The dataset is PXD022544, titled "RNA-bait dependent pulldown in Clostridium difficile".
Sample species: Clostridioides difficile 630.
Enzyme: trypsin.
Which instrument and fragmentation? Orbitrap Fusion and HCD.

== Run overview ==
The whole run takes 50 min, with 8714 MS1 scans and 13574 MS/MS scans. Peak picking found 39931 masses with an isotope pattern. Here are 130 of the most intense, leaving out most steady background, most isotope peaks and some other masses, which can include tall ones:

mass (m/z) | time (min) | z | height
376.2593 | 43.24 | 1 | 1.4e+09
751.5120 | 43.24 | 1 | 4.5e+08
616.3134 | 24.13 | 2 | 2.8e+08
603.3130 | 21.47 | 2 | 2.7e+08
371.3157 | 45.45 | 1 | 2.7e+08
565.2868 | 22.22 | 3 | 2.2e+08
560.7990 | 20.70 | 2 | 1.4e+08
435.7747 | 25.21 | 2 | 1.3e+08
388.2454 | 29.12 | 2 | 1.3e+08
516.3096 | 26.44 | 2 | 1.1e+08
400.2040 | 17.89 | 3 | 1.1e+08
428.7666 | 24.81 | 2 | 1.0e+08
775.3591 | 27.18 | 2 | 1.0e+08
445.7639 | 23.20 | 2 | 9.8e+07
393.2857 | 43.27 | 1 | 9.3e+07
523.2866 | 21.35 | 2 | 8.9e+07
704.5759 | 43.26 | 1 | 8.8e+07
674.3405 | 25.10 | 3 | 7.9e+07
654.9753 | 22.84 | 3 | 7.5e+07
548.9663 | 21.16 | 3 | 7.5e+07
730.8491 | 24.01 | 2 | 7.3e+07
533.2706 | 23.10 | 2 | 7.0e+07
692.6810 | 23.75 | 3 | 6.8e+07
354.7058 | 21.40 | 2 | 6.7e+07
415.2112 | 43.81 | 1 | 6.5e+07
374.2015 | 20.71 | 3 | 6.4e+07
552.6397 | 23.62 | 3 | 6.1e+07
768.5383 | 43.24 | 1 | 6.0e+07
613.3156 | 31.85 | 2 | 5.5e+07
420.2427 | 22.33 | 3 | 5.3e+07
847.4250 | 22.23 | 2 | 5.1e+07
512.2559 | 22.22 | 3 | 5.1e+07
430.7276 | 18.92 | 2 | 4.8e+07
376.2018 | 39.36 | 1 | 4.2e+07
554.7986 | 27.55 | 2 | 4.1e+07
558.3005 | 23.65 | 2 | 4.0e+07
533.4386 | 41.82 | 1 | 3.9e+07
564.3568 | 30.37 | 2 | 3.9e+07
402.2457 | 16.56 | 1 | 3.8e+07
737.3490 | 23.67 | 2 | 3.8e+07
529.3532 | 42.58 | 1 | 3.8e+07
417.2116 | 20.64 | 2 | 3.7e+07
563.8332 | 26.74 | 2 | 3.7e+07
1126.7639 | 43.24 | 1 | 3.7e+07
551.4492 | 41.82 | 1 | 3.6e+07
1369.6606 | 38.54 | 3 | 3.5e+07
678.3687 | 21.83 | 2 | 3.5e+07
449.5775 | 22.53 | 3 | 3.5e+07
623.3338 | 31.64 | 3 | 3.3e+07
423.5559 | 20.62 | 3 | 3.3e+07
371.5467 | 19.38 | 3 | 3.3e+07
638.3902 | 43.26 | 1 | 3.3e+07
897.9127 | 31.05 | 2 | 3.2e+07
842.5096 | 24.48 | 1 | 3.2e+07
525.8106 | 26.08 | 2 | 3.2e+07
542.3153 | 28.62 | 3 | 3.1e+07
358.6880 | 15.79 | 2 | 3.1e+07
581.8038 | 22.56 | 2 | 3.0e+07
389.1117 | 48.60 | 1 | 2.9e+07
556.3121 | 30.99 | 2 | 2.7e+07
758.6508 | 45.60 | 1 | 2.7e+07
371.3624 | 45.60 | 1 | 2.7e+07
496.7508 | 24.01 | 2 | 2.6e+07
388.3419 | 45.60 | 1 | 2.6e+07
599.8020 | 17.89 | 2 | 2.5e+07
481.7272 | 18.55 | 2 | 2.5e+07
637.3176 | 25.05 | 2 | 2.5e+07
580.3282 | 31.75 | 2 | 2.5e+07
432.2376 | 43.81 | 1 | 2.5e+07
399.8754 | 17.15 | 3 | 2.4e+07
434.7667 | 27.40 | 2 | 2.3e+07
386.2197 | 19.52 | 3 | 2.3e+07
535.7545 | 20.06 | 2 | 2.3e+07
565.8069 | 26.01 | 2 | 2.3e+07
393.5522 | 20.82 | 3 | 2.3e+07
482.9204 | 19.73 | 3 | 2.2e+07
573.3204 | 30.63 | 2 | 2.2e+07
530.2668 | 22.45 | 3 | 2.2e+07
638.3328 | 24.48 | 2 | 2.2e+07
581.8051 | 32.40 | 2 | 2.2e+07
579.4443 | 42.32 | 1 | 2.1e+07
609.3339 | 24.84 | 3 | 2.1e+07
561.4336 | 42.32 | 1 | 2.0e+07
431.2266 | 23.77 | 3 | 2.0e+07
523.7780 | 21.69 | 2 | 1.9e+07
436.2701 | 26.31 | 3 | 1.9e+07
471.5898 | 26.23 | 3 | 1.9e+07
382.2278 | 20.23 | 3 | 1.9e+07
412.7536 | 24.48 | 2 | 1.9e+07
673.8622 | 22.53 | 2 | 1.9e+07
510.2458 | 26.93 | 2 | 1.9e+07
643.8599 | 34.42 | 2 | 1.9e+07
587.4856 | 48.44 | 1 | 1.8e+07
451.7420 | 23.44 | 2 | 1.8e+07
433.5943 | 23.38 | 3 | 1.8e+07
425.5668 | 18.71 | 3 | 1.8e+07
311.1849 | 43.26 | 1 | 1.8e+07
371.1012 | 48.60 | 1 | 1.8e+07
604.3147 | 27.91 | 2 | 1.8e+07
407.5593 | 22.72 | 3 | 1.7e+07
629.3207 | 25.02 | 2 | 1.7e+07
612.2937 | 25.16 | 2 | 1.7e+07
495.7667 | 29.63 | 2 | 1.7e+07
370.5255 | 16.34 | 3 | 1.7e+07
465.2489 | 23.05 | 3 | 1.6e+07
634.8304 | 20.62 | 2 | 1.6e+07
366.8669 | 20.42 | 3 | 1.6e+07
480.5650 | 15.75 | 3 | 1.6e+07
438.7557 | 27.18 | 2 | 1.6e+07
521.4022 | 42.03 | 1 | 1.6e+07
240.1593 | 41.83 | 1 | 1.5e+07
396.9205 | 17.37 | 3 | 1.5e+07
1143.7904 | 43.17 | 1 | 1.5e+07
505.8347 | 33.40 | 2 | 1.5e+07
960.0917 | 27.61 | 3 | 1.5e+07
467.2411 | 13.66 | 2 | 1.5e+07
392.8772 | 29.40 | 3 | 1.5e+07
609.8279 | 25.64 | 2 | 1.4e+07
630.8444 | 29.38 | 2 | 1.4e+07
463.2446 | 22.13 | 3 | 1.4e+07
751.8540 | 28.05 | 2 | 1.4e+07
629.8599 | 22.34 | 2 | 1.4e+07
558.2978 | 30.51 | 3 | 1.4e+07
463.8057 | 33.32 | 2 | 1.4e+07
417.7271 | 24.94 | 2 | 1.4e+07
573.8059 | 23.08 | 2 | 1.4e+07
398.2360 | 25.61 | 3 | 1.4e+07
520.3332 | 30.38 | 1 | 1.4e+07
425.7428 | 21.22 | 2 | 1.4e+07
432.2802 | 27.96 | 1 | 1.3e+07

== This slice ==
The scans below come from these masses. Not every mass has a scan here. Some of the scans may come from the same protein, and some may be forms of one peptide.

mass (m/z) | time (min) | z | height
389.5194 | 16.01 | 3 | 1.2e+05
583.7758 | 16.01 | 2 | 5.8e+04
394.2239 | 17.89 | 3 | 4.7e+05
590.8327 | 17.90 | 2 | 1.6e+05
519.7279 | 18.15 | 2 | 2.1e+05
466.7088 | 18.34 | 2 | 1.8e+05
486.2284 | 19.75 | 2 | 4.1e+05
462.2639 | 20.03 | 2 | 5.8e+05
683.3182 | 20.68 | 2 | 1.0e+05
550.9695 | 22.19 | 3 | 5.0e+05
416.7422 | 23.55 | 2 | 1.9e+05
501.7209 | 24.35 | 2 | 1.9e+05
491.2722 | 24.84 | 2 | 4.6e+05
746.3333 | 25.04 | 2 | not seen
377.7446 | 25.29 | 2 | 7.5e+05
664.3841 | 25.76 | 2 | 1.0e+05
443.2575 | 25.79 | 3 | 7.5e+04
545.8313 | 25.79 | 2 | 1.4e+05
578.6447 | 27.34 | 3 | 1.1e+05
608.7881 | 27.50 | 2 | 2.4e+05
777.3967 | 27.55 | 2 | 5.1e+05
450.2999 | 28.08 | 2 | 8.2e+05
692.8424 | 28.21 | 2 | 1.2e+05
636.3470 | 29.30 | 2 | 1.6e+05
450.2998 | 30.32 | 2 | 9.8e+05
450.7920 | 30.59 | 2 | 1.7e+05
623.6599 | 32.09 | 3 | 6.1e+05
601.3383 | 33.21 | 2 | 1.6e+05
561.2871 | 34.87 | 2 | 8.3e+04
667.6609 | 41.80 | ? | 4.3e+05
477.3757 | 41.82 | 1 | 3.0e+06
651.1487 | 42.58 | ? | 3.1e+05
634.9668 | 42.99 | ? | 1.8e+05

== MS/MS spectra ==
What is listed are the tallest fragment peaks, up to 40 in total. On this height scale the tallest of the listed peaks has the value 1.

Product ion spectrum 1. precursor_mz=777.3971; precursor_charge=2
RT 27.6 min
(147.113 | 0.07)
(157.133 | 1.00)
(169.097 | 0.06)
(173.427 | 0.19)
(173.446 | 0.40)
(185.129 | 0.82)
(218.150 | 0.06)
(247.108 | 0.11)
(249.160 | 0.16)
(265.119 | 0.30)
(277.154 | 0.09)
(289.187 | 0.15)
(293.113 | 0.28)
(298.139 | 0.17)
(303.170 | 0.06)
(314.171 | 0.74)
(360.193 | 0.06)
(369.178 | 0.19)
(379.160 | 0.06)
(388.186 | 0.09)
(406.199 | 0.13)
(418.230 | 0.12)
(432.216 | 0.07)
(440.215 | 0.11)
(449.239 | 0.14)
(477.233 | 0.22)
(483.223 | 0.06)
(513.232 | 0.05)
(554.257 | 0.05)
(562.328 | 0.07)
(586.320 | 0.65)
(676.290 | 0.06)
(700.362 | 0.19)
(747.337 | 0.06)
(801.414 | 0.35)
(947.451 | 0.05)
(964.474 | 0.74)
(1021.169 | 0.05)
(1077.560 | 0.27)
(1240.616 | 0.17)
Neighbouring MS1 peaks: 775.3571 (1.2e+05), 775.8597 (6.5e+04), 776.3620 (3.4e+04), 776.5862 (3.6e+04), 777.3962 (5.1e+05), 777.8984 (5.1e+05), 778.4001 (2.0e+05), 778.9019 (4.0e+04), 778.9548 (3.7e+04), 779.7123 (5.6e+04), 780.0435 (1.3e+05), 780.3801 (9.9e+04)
Peptide: AIEYIYTNPAEAAK 99%
Assigned peaks:
- 147.113: y1
- 157.133: a2
- 169.097: PA internal
- 185.129: b2
- 218.150: y2
- 247.108: YT-H2O internal
- 249.160: YI-CO internal
- 265.119: YT internal
- 277.154: YI internal
- 289.187: y3
- 293.113: EY internal
- 298.139: PAE internal
- 314.171: b3
- 369.178: PAEA internal
- 379.160: YTN internal
- 388.186: IEY-H2O internal
- 406.199: IEY internal
- 418.230: y4
- 440.215: YIY internal
- 449.239: a4
- 477.233: b4
- 586.320: y6
- 700.362: y7
- 801.414: y8
- 947.451: y9-NH3
- 964.474: y9
- 1077.560: y10
- 1240.616: y11

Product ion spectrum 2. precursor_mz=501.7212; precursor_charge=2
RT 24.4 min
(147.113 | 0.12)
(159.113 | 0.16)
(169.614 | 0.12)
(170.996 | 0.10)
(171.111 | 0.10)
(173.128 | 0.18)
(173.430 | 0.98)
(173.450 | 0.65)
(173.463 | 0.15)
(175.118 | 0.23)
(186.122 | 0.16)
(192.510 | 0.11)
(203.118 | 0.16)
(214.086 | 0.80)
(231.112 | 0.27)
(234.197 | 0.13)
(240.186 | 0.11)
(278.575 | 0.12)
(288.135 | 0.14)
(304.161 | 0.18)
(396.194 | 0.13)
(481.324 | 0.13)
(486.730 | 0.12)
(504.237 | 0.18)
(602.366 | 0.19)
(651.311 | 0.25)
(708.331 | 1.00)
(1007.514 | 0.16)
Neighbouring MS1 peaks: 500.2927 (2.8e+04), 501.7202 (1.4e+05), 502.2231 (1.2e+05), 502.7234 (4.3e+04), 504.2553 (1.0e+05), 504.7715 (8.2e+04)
Peptide: FM[Oxidation]GFAEER 95%
Assigned peaks:
- 175.118: y1
- 231.112: b2-CH4SO
- 288.135: b3-CH4SO
- 304.161: y2
- 504.237: y4
- 651.311: y5
- 708.331: y6

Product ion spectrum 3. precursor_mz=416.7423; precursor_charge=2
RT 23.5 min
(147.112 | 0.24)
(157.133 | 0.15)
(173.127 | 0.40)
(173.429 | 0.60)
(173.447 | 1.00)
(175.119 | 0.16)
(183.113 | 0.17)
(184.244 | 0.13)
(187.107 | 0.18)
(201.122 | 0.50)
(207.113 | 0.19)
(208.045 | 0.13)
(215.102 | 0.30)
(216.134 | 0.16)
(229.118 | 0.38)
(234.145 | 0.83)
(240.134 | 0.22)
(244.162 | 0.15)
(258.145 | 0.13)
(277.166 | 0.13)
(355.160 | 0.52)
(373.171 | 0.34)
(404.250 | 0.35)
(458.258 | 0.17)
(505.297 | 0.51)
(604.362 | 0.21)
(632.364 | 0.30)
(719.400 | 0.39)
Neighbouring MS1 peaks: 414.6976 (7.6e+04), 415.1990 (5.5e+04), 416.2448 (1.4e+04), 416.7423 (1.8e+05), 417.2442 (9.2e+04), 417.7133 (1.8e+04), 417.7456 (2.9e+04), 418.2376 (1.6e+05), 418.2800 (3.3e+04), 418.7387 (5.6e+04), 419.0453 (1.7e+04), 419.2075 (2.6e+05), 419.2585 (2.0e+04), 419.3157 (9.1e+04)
Peptide: IDVTGISK 99%
Assigned peaks:
- 147.112: y1
- 201.122: a2
- 216.134: y2-H2O
- 229.118: b2
- 234.145: y2
- 240.134: VTG-H2O internal
- 258.145: VTG internal
- 373.171: DVTG internal
- 404.250: y4
- 505.297: y5
- 604.362: y6
- 719.400: y7

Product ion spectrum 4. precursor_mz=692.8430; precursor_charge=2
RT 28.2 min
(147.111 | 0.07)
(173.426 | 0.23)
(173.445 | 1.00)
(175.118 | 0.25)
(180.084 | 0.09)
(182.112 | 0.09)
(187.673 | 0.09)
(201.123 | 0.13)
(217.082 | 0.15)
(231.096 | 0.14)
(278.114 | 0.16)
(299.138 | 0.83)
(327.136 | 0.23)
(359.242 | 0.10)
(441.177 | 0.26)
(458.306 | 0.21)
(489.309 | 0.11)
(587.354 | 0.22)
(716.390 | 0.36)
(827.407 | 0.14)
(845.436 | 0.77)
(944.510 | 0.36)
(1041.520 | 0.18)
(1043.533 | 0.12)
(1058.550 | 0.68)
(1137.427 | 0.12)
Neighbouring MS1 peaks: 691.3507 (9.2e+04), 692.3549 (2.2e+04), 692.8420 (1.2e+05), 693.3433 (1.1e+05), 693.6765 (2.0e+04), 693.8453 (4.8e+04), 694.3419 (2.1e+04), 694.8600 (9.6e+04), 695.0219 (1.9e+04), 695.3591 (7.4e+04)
Peptide: YYNVEEEVALR 99%
Assigned peaks:
- 175.118: y1
- 278.114: YN internal
- 299.138: a2
- 327.136: b2
- 359.242: y3
- 441.177: b3
- 458.306: y4
- 587.354: y5
- 716.390: y6
- 845.436: y7
- 944.510: y8
- 1041.520: y9-NH3
- 1058.550: y9

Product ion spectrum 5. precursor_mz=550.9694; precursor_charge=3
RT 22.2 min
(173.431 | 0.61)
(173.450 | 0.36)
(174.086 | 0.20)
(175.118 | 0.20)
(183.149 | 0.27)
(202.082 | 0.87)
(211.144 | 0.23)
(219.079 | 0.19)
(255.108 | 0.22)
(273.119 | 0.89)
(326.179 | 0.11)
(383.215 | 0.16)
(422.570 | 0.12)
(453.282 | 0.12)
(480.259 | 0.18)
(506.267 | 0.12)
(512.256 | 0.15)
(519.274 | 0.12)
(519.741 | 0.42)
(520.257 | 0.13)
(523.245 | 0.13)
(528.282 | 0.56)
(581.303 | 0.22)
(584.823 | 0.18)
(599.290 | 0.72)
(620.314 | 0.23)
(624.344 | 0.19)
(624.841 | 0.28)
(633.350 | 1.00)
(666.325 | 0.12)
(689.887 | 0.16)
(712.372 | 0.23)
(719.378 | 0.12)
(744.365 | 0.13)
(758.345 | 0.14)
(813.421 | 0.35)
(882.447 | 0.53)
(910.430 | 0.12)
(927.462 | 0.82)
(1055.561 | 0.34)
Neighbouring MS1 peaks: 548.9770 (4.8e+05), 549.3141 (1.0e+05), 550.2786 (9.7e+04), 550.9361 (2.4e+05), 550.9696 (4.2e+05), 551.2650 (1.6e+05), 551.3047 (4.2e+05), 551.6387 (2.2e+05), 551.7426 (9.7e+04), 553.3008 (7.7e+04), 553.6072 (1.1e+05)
Peptide: NSAIPLKNTLSEHAR 99%
Assigned peaks:
- 174.086: a2
- 175.118: y1
- 183.149: IP-CO internal
- 202.082: b2
- 211.144: IP internal
- 255.108: b3-H2O
- 273.119: b3
- 383.215: y3
- 453.282: PLKN internal
- 512.256: y4
- 519.274: y9-H2O^2
- 528.282: y9^2
- 584.823: y10^2
- 599.290: y5
- 624.344: y11-H2O^2
- 624.841: y11-NH3^2
- 633.350: y11^2
- 689.887: y12^2
- 712.372: y6
- 813.421: y7
- 910.430: y8-NH3
- 927.462: y8
- 1055.561: y9

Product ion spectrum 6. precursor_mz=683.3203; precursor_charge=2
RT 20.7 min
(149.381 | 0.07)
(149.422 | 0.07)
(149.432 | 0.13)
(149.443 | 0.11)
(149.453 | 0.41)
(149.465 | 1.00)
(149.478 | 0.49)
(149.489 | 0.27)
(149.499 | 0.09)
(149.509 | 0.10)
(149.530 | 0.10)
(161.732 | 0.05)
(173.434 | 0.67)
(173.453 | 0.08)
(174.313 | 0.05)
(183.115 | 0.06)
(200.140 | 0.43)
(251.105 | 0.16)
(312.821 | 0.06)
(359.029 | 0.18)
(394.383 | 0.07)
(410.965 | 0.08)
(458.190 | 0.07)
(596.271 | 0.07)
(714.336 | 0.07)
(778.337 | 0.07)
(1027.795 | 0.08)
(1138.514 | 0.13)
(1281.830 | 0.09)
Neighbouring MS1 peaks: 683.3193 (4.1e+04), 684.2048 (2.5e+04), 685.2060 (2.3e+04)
Peptide: NIDDIQASQM[Oxidation]SK 90%
Assigned peaks:
- 200.140: a2
- 458.190: b4
- 596.271: y5
- 778.337: y7-NH3
- 1138.514: y10

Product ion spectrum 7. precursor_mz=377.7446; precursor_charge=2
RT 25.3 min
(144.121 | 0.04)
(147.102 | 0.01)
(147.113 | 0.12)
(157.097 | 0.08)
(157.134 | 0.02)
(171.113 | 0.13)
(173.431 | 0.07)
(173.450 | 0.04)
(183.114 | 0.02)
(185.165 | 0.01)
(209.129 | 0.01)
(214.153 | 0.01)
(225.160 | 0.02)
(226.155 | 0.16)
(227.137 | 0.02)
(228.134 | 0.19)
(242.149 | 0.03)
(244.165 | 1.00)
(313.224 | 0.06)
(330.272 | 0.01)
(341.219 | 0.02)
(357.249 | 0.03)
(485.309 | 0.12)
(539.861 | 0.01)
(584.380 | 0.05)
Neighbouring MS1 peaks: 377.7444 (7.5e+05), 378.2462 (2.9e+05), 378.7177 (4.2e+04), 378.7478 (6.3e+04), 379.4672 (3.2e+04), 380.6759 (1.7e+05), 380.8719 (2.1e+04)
Peptide: GLVGAIPK 99%
Assigned peaks:
- 147.113: y1
- 157.097: VG internal
- 171.113: b2
- 226.155: y2-H2O
- 227.137: y2-NH3
- 228.134: VGA internal
- 242.149: GAI internal
- 244.165: y2
- 341.219: LVGA internal
- 357.249: y3
- 485.309: y5
- 584.380: y6

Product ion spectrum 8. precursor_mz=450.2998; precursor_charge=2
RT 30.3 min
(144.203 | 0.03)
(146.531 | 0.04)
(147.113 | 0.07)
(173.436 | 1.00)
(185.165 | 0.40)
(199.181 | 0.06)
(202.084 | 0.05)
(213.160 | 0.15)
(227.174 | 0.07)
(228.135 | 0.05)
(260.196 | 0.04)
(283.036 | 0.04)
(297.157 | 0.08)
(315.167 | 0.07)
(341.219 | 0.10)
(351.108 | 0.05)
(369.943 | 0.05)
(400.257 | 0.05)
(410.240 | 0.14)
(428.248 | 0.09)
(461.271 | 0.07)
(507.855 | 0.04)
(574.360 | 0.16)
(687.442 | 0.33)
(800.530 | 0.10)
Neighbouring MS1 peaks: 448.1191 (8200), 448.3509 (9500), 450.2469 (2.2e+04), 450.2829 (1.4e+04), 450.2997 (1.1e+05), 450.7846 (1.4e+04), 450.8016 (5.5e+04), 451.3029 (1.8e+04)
Peptide: VLLLNSIK 98%
Assigned peaks:
- 147.113: y1
- 185.165: a2
- 213.160: b2
- 260.196: y2
- 297.157: LNS-H2O internal
- 315.167: LNS internal
- 341.219: LLN internal
- 428.248: LLNS internal
- 461.271: y4
- 574.360: y5
- 687.442: y6
- 800.530: y7

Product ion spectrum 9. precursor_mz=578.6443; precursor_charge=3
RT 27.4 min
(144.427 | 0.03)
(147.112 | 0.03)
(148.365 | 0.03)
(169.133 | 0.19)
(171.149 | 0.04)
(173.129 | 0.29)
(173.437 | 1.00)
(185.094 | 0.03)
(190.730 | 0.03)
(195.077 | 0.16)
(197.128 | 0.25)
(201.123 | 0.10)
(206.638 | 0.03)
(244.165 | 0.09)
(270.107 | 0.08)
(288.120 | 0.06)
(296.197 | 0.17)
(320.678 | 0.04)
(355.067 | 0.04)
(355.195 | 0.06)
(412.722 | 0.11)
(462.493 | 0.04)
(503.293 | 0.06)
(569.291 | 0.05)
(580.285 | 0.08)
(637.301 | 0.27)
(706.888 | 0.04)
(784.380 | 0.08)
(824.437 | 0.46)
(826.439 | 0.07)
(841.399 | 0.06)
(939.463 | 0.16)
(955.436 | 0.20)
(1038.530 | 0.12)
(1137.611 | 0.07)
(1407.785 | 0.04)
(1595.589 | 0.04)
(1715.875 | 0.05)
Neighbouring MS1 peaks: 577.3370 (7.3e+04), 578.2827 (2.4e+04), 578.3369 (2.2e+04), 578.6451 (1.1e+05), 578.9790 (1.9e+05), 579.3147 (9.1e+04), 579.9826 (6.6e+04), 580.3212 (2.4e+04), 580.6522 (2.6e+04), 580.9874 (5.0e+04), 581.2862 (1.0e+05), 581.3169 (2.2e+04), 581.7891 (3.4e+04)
Peptide: ETGLPVVVDPSHATGVR 90%
Assigned peaks:
- 270.107: b3-H2O
- 288.120: b3
- 296.197: PVV internal
- 320.678: y6^2
- 412.722: y8^2
- 503.293: y5
- 824.437: y8
- 939.463: y9
- 1038.530: y10

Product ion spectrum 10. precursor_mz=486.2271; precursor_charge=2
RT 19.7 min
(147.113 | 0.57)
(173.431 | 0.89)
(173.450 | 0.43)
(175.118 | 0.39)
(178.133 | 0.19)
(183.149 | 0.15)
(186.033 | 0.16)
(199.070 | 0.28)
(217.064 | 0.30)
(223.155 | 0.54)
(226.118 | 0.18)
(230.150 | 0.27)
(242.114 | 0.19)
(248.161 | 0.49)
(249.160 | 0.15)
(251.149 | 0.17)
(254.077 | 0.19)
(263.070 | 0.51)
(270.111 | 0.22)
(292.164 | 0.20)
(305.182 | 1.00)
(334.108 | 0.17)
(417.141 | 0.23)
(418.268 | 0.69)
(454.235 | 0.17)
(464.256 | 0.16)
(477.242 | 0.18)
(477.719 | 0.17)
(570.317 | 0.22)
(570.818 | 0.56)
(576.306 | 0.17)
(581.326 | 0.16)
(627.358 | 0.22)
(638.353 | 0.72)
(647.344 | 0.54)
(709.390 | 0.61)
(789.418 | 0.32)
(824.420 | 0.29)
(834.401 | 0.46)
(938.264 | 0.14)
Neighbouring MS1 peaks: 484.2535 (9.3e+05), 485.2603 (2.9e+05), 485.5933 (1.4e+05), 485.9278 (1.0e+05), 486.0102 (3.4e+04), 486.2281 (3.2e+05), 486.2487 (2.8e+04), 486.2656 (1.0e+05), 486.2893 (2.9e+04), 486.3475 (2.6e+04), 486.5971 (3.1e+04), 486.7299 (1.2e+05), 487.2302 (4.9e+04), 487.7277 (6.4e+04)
Peptide: M[Oxidation]DAGYIGTK 99%
Assigned peaks:
- 147.113: y1
- 199.070: b2-CH4SO
- 230.150: y2-H2O
- 248.161: y2
- 263.070: b2
- 270.111: b3-CH4SO
- 305.182: y3
- 334.108: b3
- 418.268: y4
- 477.719: prec-NH3^2
- 581.326: y5
- 638.353: y6
- 709.390: y7
- 824.420: y8

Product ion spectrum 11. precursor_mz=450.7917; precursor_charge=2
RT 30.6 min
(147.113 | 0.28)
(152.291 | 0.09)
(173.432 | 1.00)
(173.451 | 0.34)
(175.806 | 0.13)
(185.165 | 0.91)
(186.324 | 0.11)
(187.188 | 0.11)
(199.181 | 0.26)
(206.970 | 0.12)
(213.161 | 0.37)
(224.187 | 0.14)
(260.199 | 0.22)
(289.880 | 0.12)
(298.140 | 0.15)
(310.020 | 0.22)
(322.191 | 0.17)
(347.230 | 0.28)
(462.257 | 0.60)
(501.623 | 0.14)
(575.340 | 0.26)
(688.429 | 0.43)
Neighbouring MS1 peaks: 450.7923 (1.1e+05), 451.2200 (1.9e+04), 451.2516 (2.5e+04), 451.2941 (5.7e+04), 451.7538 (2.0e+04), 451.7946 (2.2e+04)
Compared with scan 8, the neutral mass is about 0.98 Da heavier. Shared peaks include that scan's b2, y1 and y2. Moved by the same mass: that scan's y4 to 462.257, y5 to 575.340, y6 to 688.429.
Peptide: VLLLN[Deamidated]SIK 99%
Assigned peaks:
- 147.113: y1
- 185.165: a2
- 213.161: b2
- 260.199: y2
- 347.230: y3
- 462.257: y4
- 575.340: y5
- 688.429: y6

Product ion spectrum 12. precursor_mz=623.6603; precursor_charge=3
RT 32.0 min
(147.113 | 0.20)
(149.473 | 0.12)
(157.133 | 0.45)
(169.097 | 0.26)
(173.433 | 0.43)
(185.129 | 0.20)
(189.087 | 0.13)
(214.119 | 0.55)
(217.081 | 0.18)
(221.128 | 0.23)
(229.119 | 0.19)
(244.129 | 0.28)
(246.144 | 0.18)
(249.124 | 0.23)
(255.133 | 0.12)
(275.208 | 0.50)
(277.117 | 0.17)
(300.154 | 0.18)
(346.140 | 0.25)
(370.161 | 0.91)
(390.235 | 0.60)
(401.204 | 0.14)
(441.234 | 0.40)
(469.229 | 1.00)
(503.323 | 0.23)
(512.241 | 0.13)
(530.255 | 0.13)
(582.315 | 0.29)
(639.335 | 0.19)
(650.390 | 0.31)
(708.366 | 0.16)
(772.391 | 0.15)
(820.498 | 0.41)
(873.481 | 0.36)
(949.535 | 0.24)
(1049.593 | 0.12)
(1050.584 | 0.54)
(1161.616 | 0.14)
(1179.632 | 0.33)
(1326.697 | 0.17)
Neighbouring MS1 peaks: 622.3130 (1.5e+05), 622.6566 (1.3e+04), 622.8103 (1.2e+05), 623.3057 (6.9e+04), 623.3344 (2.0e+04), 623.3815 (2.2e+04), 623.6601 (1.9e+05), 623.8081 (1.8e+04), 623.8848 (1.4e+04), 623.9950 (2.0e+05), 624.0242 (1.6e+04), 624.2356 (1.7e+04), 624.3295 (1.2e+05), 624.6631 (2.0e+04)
Peptide: no peptide assigned

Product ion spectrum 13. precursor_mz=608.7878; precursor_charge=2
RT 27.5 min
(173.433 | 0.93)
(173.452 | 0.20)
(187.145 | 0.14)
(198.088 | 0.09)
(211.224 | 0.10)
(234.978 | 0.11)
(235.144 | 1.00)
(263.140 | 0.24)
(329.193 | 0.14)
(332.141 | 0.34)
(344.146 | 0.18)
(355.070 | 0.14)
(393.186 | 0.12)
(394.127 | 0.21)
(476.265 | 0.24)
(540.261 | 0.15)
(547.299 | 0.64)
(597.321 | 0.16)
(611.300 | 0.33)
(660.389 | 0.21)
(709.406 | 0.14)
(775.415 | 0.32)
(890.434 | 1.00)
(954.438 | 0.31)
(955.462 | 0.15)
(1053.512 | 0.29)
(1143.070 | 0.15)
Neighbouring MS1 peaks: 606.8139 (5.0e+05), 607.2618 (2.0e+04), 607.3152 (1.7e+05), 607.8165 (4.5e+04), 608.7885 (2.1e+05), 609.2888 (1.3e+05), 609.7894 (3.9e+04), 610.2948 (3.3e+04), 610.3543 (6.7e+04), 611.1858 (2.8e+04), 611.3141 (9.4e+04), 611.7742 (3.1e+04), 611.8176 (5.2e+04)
Peptide: VYDDIAFAM[Oxidation]R 90%
Assigned peaks:
- 235.144: a2
- 263.140: b2
- 329.193: y3-CH4SO
- 344.146: DDI internal
- 394.127: YDD internal
- 476.265: y4-CH4SO
- 540.261: y4
- 547.299: y5-CH4SO
- 611.300: y5
- 660.389: y6-CH4SO
- 775.415: y7-CH4SO
- 890.434: y8-CH4SO
- 954.438: y8

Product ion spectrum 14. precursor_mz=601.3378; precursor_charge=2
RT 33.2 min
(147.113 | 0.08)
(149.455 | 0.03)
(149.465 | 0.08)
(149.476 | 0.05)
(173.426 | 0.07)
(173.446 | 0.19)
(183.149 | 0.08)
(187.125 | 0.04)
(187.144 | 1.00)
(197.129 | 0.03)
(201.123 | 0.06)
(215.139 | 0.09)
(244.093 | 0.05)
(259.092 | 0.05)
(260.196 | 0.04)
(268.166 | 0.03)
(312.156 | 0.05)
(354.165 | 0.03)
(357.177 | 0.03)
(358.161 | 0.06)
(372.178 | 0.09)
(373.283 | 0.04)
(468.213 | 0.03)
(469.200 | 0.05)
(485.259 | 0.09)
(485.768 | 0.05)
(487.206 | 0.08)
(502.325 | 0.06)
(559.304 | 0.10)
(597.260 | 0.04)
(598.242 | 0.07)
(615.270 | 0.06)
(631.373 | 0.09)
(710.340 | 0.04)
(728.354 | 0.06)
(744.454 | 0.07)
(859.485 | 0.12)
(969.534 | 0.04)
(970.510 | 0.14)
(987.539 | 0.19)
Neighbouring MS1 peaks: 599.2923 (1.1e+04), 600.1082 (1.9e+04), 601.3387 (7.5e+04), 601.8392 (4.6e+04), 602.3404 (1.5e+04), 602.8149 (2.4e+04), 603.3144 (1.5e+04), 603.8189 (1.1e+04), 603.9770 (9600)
Peptide: TIQDIEELIK 99%
Assigned peaks:
- 147.113: y1
- 187.144: a2
- 197.129: b2-H2O
- 215.139: b2
- 244.093: QD internal
- 259.092: EE internal
- 260.196: y2
- 354.165: IEE-H2O internal
- 357.177: IQD internal
- 358.161: DIE internal
- 372.178: IEE internal
- 373.283: y3
- 485.259: IEEL internal
- 487.206: DIEE internal
- 502.325: y4
- 631.373: y5
- 744.454: y6
- 859.485: y7
- 969.534: y8-H2O
- 970.510: y8-NH3
- 987.539: y8

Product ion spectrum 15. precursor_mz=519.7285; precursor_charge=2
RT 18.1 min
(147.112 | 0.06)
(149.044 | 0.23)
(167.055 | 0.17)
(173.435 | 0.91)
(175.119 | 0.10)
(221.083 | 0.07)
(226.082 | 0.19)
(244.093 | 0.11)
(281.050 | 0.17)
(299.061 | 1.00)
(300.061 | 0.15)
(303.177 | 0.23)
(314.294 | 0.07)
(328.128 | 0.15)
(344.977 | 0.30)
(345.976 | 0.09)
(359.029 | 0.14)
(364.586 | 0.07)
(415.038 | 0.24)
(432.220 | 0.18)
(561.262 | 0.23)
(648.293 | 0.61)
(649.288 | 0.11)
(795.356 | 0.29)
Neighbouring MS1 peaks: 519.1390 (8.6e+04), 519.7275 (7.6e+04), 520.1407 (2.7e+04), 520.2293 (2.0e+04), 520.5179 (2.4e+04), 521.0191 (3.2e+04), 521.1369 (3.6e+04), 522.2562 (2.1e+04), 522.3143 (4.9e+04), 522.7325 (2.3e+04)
Peptide: ENFSEEQR 99%
Assigned peaks:
- 175.119: y1
- 226.082: b2-H2O
- 244.093: b2
- 303.177: y2
- 432.220: y3
- 561.262: y4
- 648.293: y5
- 795.356: y6

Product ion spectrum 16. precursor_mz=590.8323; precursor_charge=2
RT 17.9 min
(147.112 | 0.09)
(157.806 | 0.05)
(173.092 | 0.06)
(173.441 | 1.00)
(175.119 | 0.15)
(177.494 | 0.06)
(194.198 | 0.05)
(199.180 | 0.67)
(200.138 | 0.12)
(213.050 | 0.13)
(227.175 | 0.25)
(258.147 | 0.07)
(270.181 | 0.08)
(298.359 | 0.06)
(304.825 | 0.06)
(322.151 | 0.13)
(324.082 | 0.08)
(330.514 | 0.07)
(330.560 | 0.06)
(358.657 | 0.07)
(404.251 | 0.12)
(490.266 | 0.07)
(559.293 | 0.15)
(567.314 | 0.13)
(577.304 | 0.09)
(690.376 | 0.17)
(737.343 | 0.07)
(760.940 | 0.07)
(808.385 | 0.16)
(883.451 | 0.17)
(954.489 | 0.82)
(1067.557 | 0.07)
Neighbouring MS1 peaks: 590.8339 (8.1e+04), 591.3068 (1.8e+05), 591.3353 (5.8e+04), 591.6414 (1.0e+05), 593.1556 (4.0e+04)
Peptide: IIASTQYKEK 95%
Assigned peaks:
- 147.112: y1
- 199.180: a2
- 227.175: b2
- 258.147: y2-H2O
- 404.251: y3
- 567.314: y4
- 883.451: y7
- 954.489: y8

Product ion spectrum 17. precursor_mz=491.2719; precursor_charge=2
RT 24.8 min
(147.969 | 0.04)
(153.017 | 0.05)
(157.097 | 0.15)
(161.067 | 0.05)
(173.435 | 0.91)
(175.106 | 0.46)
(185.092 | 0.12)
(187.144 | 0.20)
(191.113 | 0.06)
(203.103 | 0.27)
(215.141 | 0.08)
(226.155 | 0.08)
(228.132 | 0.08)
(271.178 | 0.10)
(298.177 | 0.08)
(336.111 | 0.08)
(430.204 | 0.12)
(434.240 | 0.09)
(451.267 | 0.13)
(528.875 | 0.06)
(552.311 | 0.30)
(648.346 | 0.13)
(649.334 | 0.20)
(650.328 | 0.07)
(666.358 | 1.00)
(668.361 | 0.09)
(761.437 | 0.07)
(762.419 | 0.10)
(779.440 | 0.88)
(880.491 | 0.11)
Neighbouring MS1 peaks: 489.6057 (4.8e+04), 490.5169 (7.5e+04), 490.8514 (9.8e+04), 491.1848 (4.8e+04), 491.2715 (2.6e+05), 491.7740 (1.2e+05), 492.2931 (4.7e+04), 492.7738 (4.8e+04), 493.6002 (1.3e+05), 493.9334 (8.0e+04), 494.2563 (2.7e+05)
Peptide: TTINTYIR 99%
Assigned peaks:
- 175.106: a2
- 185.092: b2-H2O
- 187.144: TI-CO internal
- 203.103: b2
- 215.141: TI internal
- 271.178: y2-NH3
- 298.177: b3-H2O
- 434.240: y3-NH3
- 451.267: y3
- 552.311: y4
- 648.346: y5-H2O
- 649.334: y5-NH3
- 666.358: y5
- 761.437: y6-H2O
- 762.419: y6-NH3
- 779.440: y6
- 880.491: y7

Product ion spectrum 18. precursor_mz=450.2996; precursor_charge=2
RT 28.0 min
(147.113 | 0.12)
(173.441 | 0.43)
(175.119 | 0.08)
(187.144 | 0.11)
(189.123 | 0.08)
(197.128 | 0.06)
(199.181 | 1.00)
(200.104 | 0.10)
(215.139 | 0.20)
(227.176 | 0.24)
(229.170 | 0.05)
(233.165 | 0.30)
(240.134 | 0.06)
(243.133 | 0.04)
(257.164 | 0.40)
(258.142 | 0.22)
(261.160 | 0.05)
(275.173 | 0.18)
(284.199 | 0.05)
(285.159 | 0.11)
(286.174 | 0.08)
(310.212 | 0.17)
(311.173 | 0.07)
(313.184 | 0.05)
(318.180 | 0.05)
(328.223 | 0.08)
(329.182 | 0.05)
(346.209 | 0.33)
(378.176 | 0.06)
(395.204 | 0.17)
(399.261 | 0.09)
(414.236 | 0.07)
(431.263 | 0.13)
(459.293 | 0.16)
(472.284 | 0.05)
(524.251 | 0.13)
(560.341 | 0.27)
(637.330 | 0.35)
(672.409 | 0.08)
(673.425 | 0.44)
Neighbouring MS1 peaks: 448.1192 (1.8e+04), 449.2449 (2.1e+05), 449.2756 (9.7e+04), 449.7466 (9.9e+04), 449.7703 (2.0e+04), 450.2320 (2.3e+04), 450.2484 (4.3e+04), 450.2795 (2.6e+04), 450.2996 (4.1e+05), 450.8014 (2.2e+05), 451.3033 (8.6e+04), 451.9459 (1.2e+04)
Peptide: LIITIAQK 98%
Assigned peaks:
- 147.113: y1
- 187.144: IT-CO internal
- 197.128: IT-H2O internal
- 199.181: a2
- 200.104: AQ internal
- 215.139: IT internal
- 227.176: b2
- 257.164: y2-H2O
- 258.142: y2-NH3
- 275.173: y2
- 286.174: TIA internal
- 310.212: IIT-H2O internal
- 328.223: IIT internal
- 329.182: y3-NH3
- 346.209: y3
- 399.261: ITIA internal
- 414.236: TIAQ internal
- 459.293: y4
- 560.341: y5
- 673.425: y6

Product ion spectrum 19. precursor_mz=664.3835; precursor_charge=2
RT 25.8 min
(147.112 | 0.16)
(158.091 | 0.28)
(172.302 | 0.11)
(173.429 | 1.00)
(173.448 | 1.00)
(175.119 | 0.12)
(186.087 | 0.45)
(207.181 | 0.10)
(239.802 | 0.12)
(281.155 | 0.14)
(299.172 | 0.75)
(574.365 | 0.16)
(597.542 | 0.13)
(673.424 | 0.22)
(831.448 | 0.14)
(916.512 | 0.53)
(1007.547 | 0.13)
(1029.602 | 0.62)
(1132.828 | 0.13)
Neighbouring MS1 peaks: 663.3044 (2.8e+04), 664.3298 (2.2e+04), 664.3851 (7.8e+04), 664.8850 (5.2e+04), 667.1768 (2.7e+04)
Peptide: NAIINEVGEKIK 99%
Assigned peaks:
- 147.112: y1
- 158.091: a2
- 186.087: b2
- 299.172: b3
- 574.365: y5
- 673.424: y6
- 916.512: y8
- 1029.602: y9

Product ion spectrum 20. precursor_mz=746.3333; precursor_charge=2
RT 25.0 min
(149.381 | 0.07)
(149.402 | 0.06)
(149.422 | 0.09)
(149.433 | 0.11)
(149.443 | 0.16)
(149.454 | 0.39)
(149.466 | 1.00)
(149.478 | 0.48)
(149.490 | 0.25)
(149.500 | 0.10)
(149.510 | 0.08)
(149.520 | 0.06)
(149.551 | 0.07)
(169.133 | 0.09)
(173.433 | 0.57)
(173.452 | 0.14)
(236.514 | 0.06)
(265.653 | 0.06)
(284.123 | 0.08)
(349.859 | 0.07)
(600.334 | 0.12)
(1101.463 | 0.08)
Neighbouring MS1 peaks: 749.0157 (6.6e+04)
Peptide: unidentified

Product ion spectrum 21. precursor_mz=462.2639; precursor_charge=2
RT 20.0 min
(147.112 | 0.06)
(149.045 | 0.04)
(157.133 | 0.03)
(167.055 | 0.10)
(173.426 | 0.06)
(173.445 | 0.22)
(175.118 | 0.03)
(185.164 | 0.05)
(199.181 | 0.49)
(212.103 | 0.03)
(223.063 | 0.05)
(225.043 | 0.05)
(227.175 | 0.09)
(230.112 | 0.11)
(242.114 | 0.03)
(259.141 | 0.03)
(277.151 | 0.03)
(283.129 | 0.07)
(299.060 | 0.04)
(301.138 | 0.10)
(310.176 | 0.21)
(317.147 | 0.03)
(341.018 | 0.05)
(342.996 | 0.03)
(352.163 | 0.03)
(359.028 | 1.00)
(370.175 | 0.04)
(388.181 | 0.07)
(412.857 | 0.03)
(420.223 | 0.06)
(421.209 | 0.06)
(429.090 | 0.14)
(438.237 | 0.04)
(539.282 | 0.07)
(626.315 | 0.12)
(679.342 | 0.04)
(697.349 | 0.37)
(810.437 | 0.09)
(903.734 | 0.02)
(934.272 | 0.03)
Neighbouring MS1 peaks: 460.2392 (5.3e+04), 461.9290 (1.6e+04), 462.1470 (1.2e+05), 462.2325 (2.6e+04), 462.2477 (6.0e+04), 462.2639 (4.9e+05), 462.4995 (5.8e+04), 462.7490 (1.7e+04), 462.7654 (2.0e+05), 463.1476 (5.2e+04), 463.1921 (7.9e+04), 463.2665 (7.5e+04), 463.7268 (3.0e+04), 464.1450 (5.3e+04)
Compared with scan 16, the neutral mass is about 257.14 Da lighter. Recurring here: scan 16's b2 and y1. Shifted by that mass: that scan's y4 to 310.176 (y2 here), y7 to 626.315 (y5 here), y8 to 697.349 (y6 here).
Peptide: IIASTQYK 99%
Assigned peaks:
- 147.112: y1
- 199.181: a2
- 227.175: b2
- 310.176: y2
- 317.147: STQ internal
- 388.181: ASTQ internal
- 420.223: y3-H2O
- 421.209: y3-NH3
- 438.237: y3
- 539.282: y4
- 626.315: y5
- 679.342: y6-H2O
- 697.349: y6
- 810.437: y7

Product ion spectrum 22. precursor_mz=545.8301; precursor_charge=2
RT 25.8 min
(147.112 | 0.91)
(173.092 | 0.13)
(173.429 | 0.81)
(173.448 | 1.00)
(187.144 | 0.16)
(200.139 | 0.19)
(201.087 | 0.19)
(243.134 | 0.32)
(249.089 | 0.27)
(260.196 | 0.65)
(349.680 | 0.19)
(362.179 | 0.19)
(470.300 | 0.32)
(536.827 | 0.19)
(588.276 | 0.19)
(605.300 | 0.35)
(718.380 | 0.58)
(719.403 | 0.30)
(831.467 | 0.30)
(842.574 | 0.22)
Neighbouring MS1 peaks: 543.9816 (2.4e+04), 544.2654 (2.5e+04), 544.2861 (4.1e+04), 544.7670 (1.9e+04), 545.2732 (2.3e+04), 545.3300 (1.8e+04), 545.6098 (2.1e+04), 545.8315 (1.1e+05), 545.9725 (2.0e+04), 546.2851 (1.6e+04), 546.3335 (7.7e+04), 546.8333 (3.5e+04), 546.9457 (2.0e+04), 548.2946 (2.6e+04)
Peptide: M[Oxidation]TIKDIIIK 99%
Assigned peaks:
- 147.112: y1
- 249.089: b2
- 260.196: y2
- 362.179: b3
- 470.300: IKDI internal
- 536.827: prec-H2O^2
- 588.276: b5-NH3
- 605.300: b5
- 718.380: b6
- 831.467: b7
- 842.574: y7

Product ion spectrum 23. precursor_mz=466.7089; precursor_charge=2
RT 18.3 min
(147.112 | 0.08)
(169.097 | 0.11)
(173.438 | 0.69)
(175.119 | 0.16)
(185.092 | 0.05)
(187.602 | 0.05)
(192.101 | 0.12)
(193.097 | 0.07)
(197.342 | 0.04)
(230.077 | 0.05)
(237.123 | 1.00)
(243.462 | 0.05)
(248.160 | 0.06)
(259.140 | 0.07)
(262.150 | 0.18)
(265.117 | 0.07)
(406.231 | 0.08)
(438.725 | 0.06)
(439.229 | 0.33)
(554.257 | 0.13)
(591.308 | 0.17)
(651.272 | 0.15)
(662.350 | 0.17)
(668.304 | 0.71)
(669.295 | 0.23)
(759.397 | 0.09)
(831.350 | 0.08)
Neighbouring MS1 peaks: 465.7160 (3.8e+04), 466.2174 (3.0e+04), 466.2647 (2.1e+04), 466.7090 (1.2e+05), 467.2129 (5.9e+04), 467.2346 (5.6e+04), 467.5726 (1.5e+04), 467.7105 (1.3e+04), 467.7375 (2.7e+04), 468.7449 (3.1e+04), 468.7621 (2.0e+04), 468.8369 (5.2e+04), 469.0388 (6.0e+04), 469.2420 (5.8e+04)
Peptide: TYNDYTR 90%
Assigned peaks:
- 175.119: y1
- 230.077: ND internal
- 237.123: a2
- 259.140: y2-NH3
- 265.117: b2
- 439.229: y3
- 554.257: y4
- 651.272: y5-NH3
- 668.304: y5
- 831.350: y6

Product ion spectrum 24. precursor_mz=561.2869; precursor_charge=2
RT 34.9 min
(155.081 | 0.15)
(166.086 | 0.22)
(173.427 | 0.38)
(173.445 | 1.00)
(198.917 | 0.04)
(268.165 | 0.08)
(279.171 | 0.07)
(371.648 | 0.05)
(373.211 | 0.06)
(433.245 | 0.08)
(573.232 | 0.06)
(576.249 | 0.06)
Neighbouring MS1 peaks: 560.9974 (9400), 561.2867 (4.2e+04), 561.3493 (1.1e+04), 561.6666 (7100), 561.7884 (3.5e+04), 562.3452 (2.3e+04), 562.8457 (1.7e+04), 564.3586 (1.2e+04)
Peptide: VTGGM[Oxidation]NIPGLF 90%
Assigned peaks:
- 166.086: y1
- 279.171: y2
- 433.245: y4
- 576.249: b6

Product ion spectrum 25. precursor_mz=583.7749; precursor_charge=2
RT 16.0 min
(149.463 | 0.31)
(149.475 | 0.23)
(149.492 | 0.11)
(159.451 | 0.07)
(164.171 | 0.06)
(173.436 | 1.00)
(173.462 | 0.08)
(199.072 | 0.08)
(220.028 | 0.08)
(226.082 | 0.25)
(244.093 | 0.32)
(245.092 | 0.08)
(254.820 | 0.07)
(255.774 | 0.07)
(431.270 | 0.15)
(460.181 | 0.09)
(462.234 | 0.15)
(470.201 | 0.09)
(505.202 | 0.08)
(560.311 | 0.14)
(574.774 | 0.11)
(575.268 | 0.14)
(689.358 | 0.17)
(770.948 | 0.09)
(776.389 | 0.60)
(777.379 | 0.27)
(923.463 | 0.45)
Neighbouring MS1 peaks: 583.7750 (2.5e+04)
Relative to scan 15, the neutral mass is about 128.09 Da heavier. Recurring here: scan 15's b2. Moved by the same mass: scan 15's y2 to 431.270 (y3 here), y3 to 560.311 (y4 here), y4 to 689.358 (y5 here), y5 to 776.389 (y6 here), y6 to 923.463 (y7 here).
Peptide: ENFSEEQRK 99%
Assigned peaks:
- 226.082: b2-H2O
- 244.093: b2
- 431.270: y3
- 460.181: b4-H2O
- 462.234: y7^2
- 560.311: y4
- 574.774: prec-H2O^2
- 575.268: prec-NH3^2
- 689.358: y5
- 776.389: y6
- 923.463: y7

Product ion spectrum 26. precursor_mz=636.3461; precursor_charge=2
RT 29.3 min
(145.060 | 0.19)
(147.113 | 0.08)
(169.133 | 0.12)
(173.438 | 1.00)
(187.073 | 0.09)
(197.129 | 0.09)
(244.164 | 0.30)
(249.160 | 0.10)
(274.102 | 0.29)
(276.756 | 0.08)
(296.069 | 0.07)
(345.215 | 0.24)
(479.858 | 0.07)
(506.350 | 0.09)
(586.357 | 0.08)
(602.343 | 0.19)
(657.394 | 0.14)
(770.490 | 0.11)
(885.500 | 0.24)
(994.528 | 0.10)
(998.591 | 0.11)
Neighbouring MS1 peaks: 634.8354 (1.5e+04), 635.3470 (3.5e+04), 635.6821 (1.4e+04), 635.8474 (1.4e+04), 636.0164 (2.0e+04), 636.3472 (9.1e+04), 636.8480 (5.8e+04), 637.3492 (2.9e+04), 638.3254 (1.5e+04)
Peptide: SGELDLAQITPK 99%
Assigned peaks:
- 145.060: b2
- 147.113: y1
- 187.073: GE internal
- 244.164: y2
- 274.102: b3
- 345.215: y3
- 586.357: y5
- 657.394: y6
- 770.490: y7
- 885.500: y8
- 998.591: y9

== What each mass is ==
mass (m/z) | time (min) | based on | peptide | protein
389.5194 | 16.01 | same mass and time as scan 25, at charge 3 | ENFSEEQRK | Transcriptional regulator, TetR family (Q182J2)
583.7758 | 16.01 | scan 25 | ENFSEEQRK | Transcriptional regulator, TetR family (Q182J2)
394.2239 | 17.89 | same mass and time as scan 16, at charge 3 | IIASTQYKEK | ABC-type transport system,nitrate/sulfonate/taurine extracellular solute-binding protein (Q185N5)
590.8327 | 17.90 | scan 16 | IIASTQYKEK | ABC-type transport system,nitrate/sulfonate/taurine extracellular solute-binding protein (Q185N5)
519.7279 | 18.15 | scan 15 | ENFSEEQR | Transcriptional regulator, TetR family (Q182J2)
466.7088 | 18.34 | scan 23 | TYNDYTR | aroF
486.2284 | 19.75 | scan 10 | M[Oxidation]DAGYIGTK | ABC-type transport system,nitrate/sulfonate/taurine extracellular solute-binding protein (Q185N5)
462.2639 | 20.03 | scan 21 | IIASTQYK | ABC-type transport system,nitrate/sulfonate/taurine extracellular solute-binding protein (Q185N5)
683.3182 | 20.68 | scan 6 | NIDDIQASQM[Oxidation]SK | CD630_00170
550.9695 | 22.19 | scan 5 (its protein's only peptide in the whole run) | NSAIPLKNTLSEHAR | dapH (rests on one peptide)
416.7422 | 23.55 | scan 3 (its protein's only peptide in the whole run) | IDVTGISK | rplC (rests on one peptide)
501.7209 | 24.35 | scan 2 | FM[Oxidation]GFAEER | hemK
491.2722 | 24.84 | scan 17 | TTINTYIR | Transcriptional regulator, TetR family (Q182J2)
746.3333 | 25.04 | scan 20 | unlabelled | -
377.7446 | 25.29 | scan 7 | GLVGAIPK | ABC-type transport system,nitrate/sulfonate/taurine extracellular solute-binding protein (Q185N5)
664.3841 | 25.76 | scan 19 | NAIINEVGEKIK | hemK
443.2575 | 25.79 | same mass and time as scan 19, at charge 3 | NAIINEVGEKIK | hemK
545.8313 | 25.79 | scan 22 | M[Oxidation]TIKDIIIK | hemK
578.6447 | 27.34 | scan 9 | ETGLPVVVDPSHATGVR | aroF
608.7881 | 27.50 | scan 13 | VYDDIAFAM[Oxidation]R | cbiO
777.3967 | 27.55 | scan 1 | AIEYIYTNPAEAAK | ABC-type transport system,nitrate/sulfonate/taurine extracellular solute-binding protein (Q185N5)
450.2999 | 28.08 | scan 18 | LIITIAQK | Transcriptional regulator, TetR family (Q182J2)
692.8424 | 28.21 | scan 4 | YYNVEEEVALR | ABC-type transport system,nitrate/sulfonate/taurine extracellular solute-binding protein (Q185N5)
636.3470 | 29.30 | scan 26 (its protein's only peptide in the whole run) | SGELDLAQITPK | oppA (rests on one peptide)
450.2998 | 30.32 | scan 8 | VLLLNSIK | Transcriptional regulator, TetR family (Q182J2)
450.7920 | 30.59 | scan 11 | VLLLN[Deamidated]SIK | Transcriptional regulator, TetR family (Q182J2)
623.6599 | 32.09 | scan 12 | unlabelled | -
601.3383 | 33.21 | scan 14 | TIQDIEELIK | Transcriptional regulator, TetR family (Q182J2)
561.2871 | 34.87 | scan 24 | VTGGM[Oxidation]NIPGLF | CD630_00170
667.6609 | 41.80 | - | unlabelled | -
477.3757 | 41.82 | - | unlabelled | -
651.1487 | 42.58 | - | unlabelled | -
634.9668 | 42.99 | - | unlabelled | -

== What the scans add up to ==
- Scans 1, 4, 7, 10, 16 and 21: 6 peptides of ABC-type transport system,nitrate/sulfonate/taurine extracellular solute-binding protein (CD630_23650, Q185N5). These scans cover residues 89-105, 207-216, 251-264 and 269-279 of its 363 residues.
- Scans 2, 19 and 22: 3 peptides of Release factor glutamine methyltransferase (hemK, Q180Y4). These scans cover residues 1-9, 56-63 and 154-165 of its 282 residues.
- Scans 6 and 24: 2 peptides of Nucleoid-associated protein CD630_00170 (CD630_00170, Q18CA3). These scans cover residues 94-116 of its 116 residues.
- Scans 8, 11, 14, 15, 17, 18 and 25: 6 peptides of Transcriptional regulator, TetR family (CD630_25050, Q182J2). These scans cover residues 7-14, 96-112, 223-232 and 281-288 of its 296 residues.
- Scans 9 and 23: 2 peptides of Phospho-2-dehydro-3-deoxyheptonate aldolase (aroF, Q18BX3). These scans cover residues 173-179 and 193-209 of its 261 residues.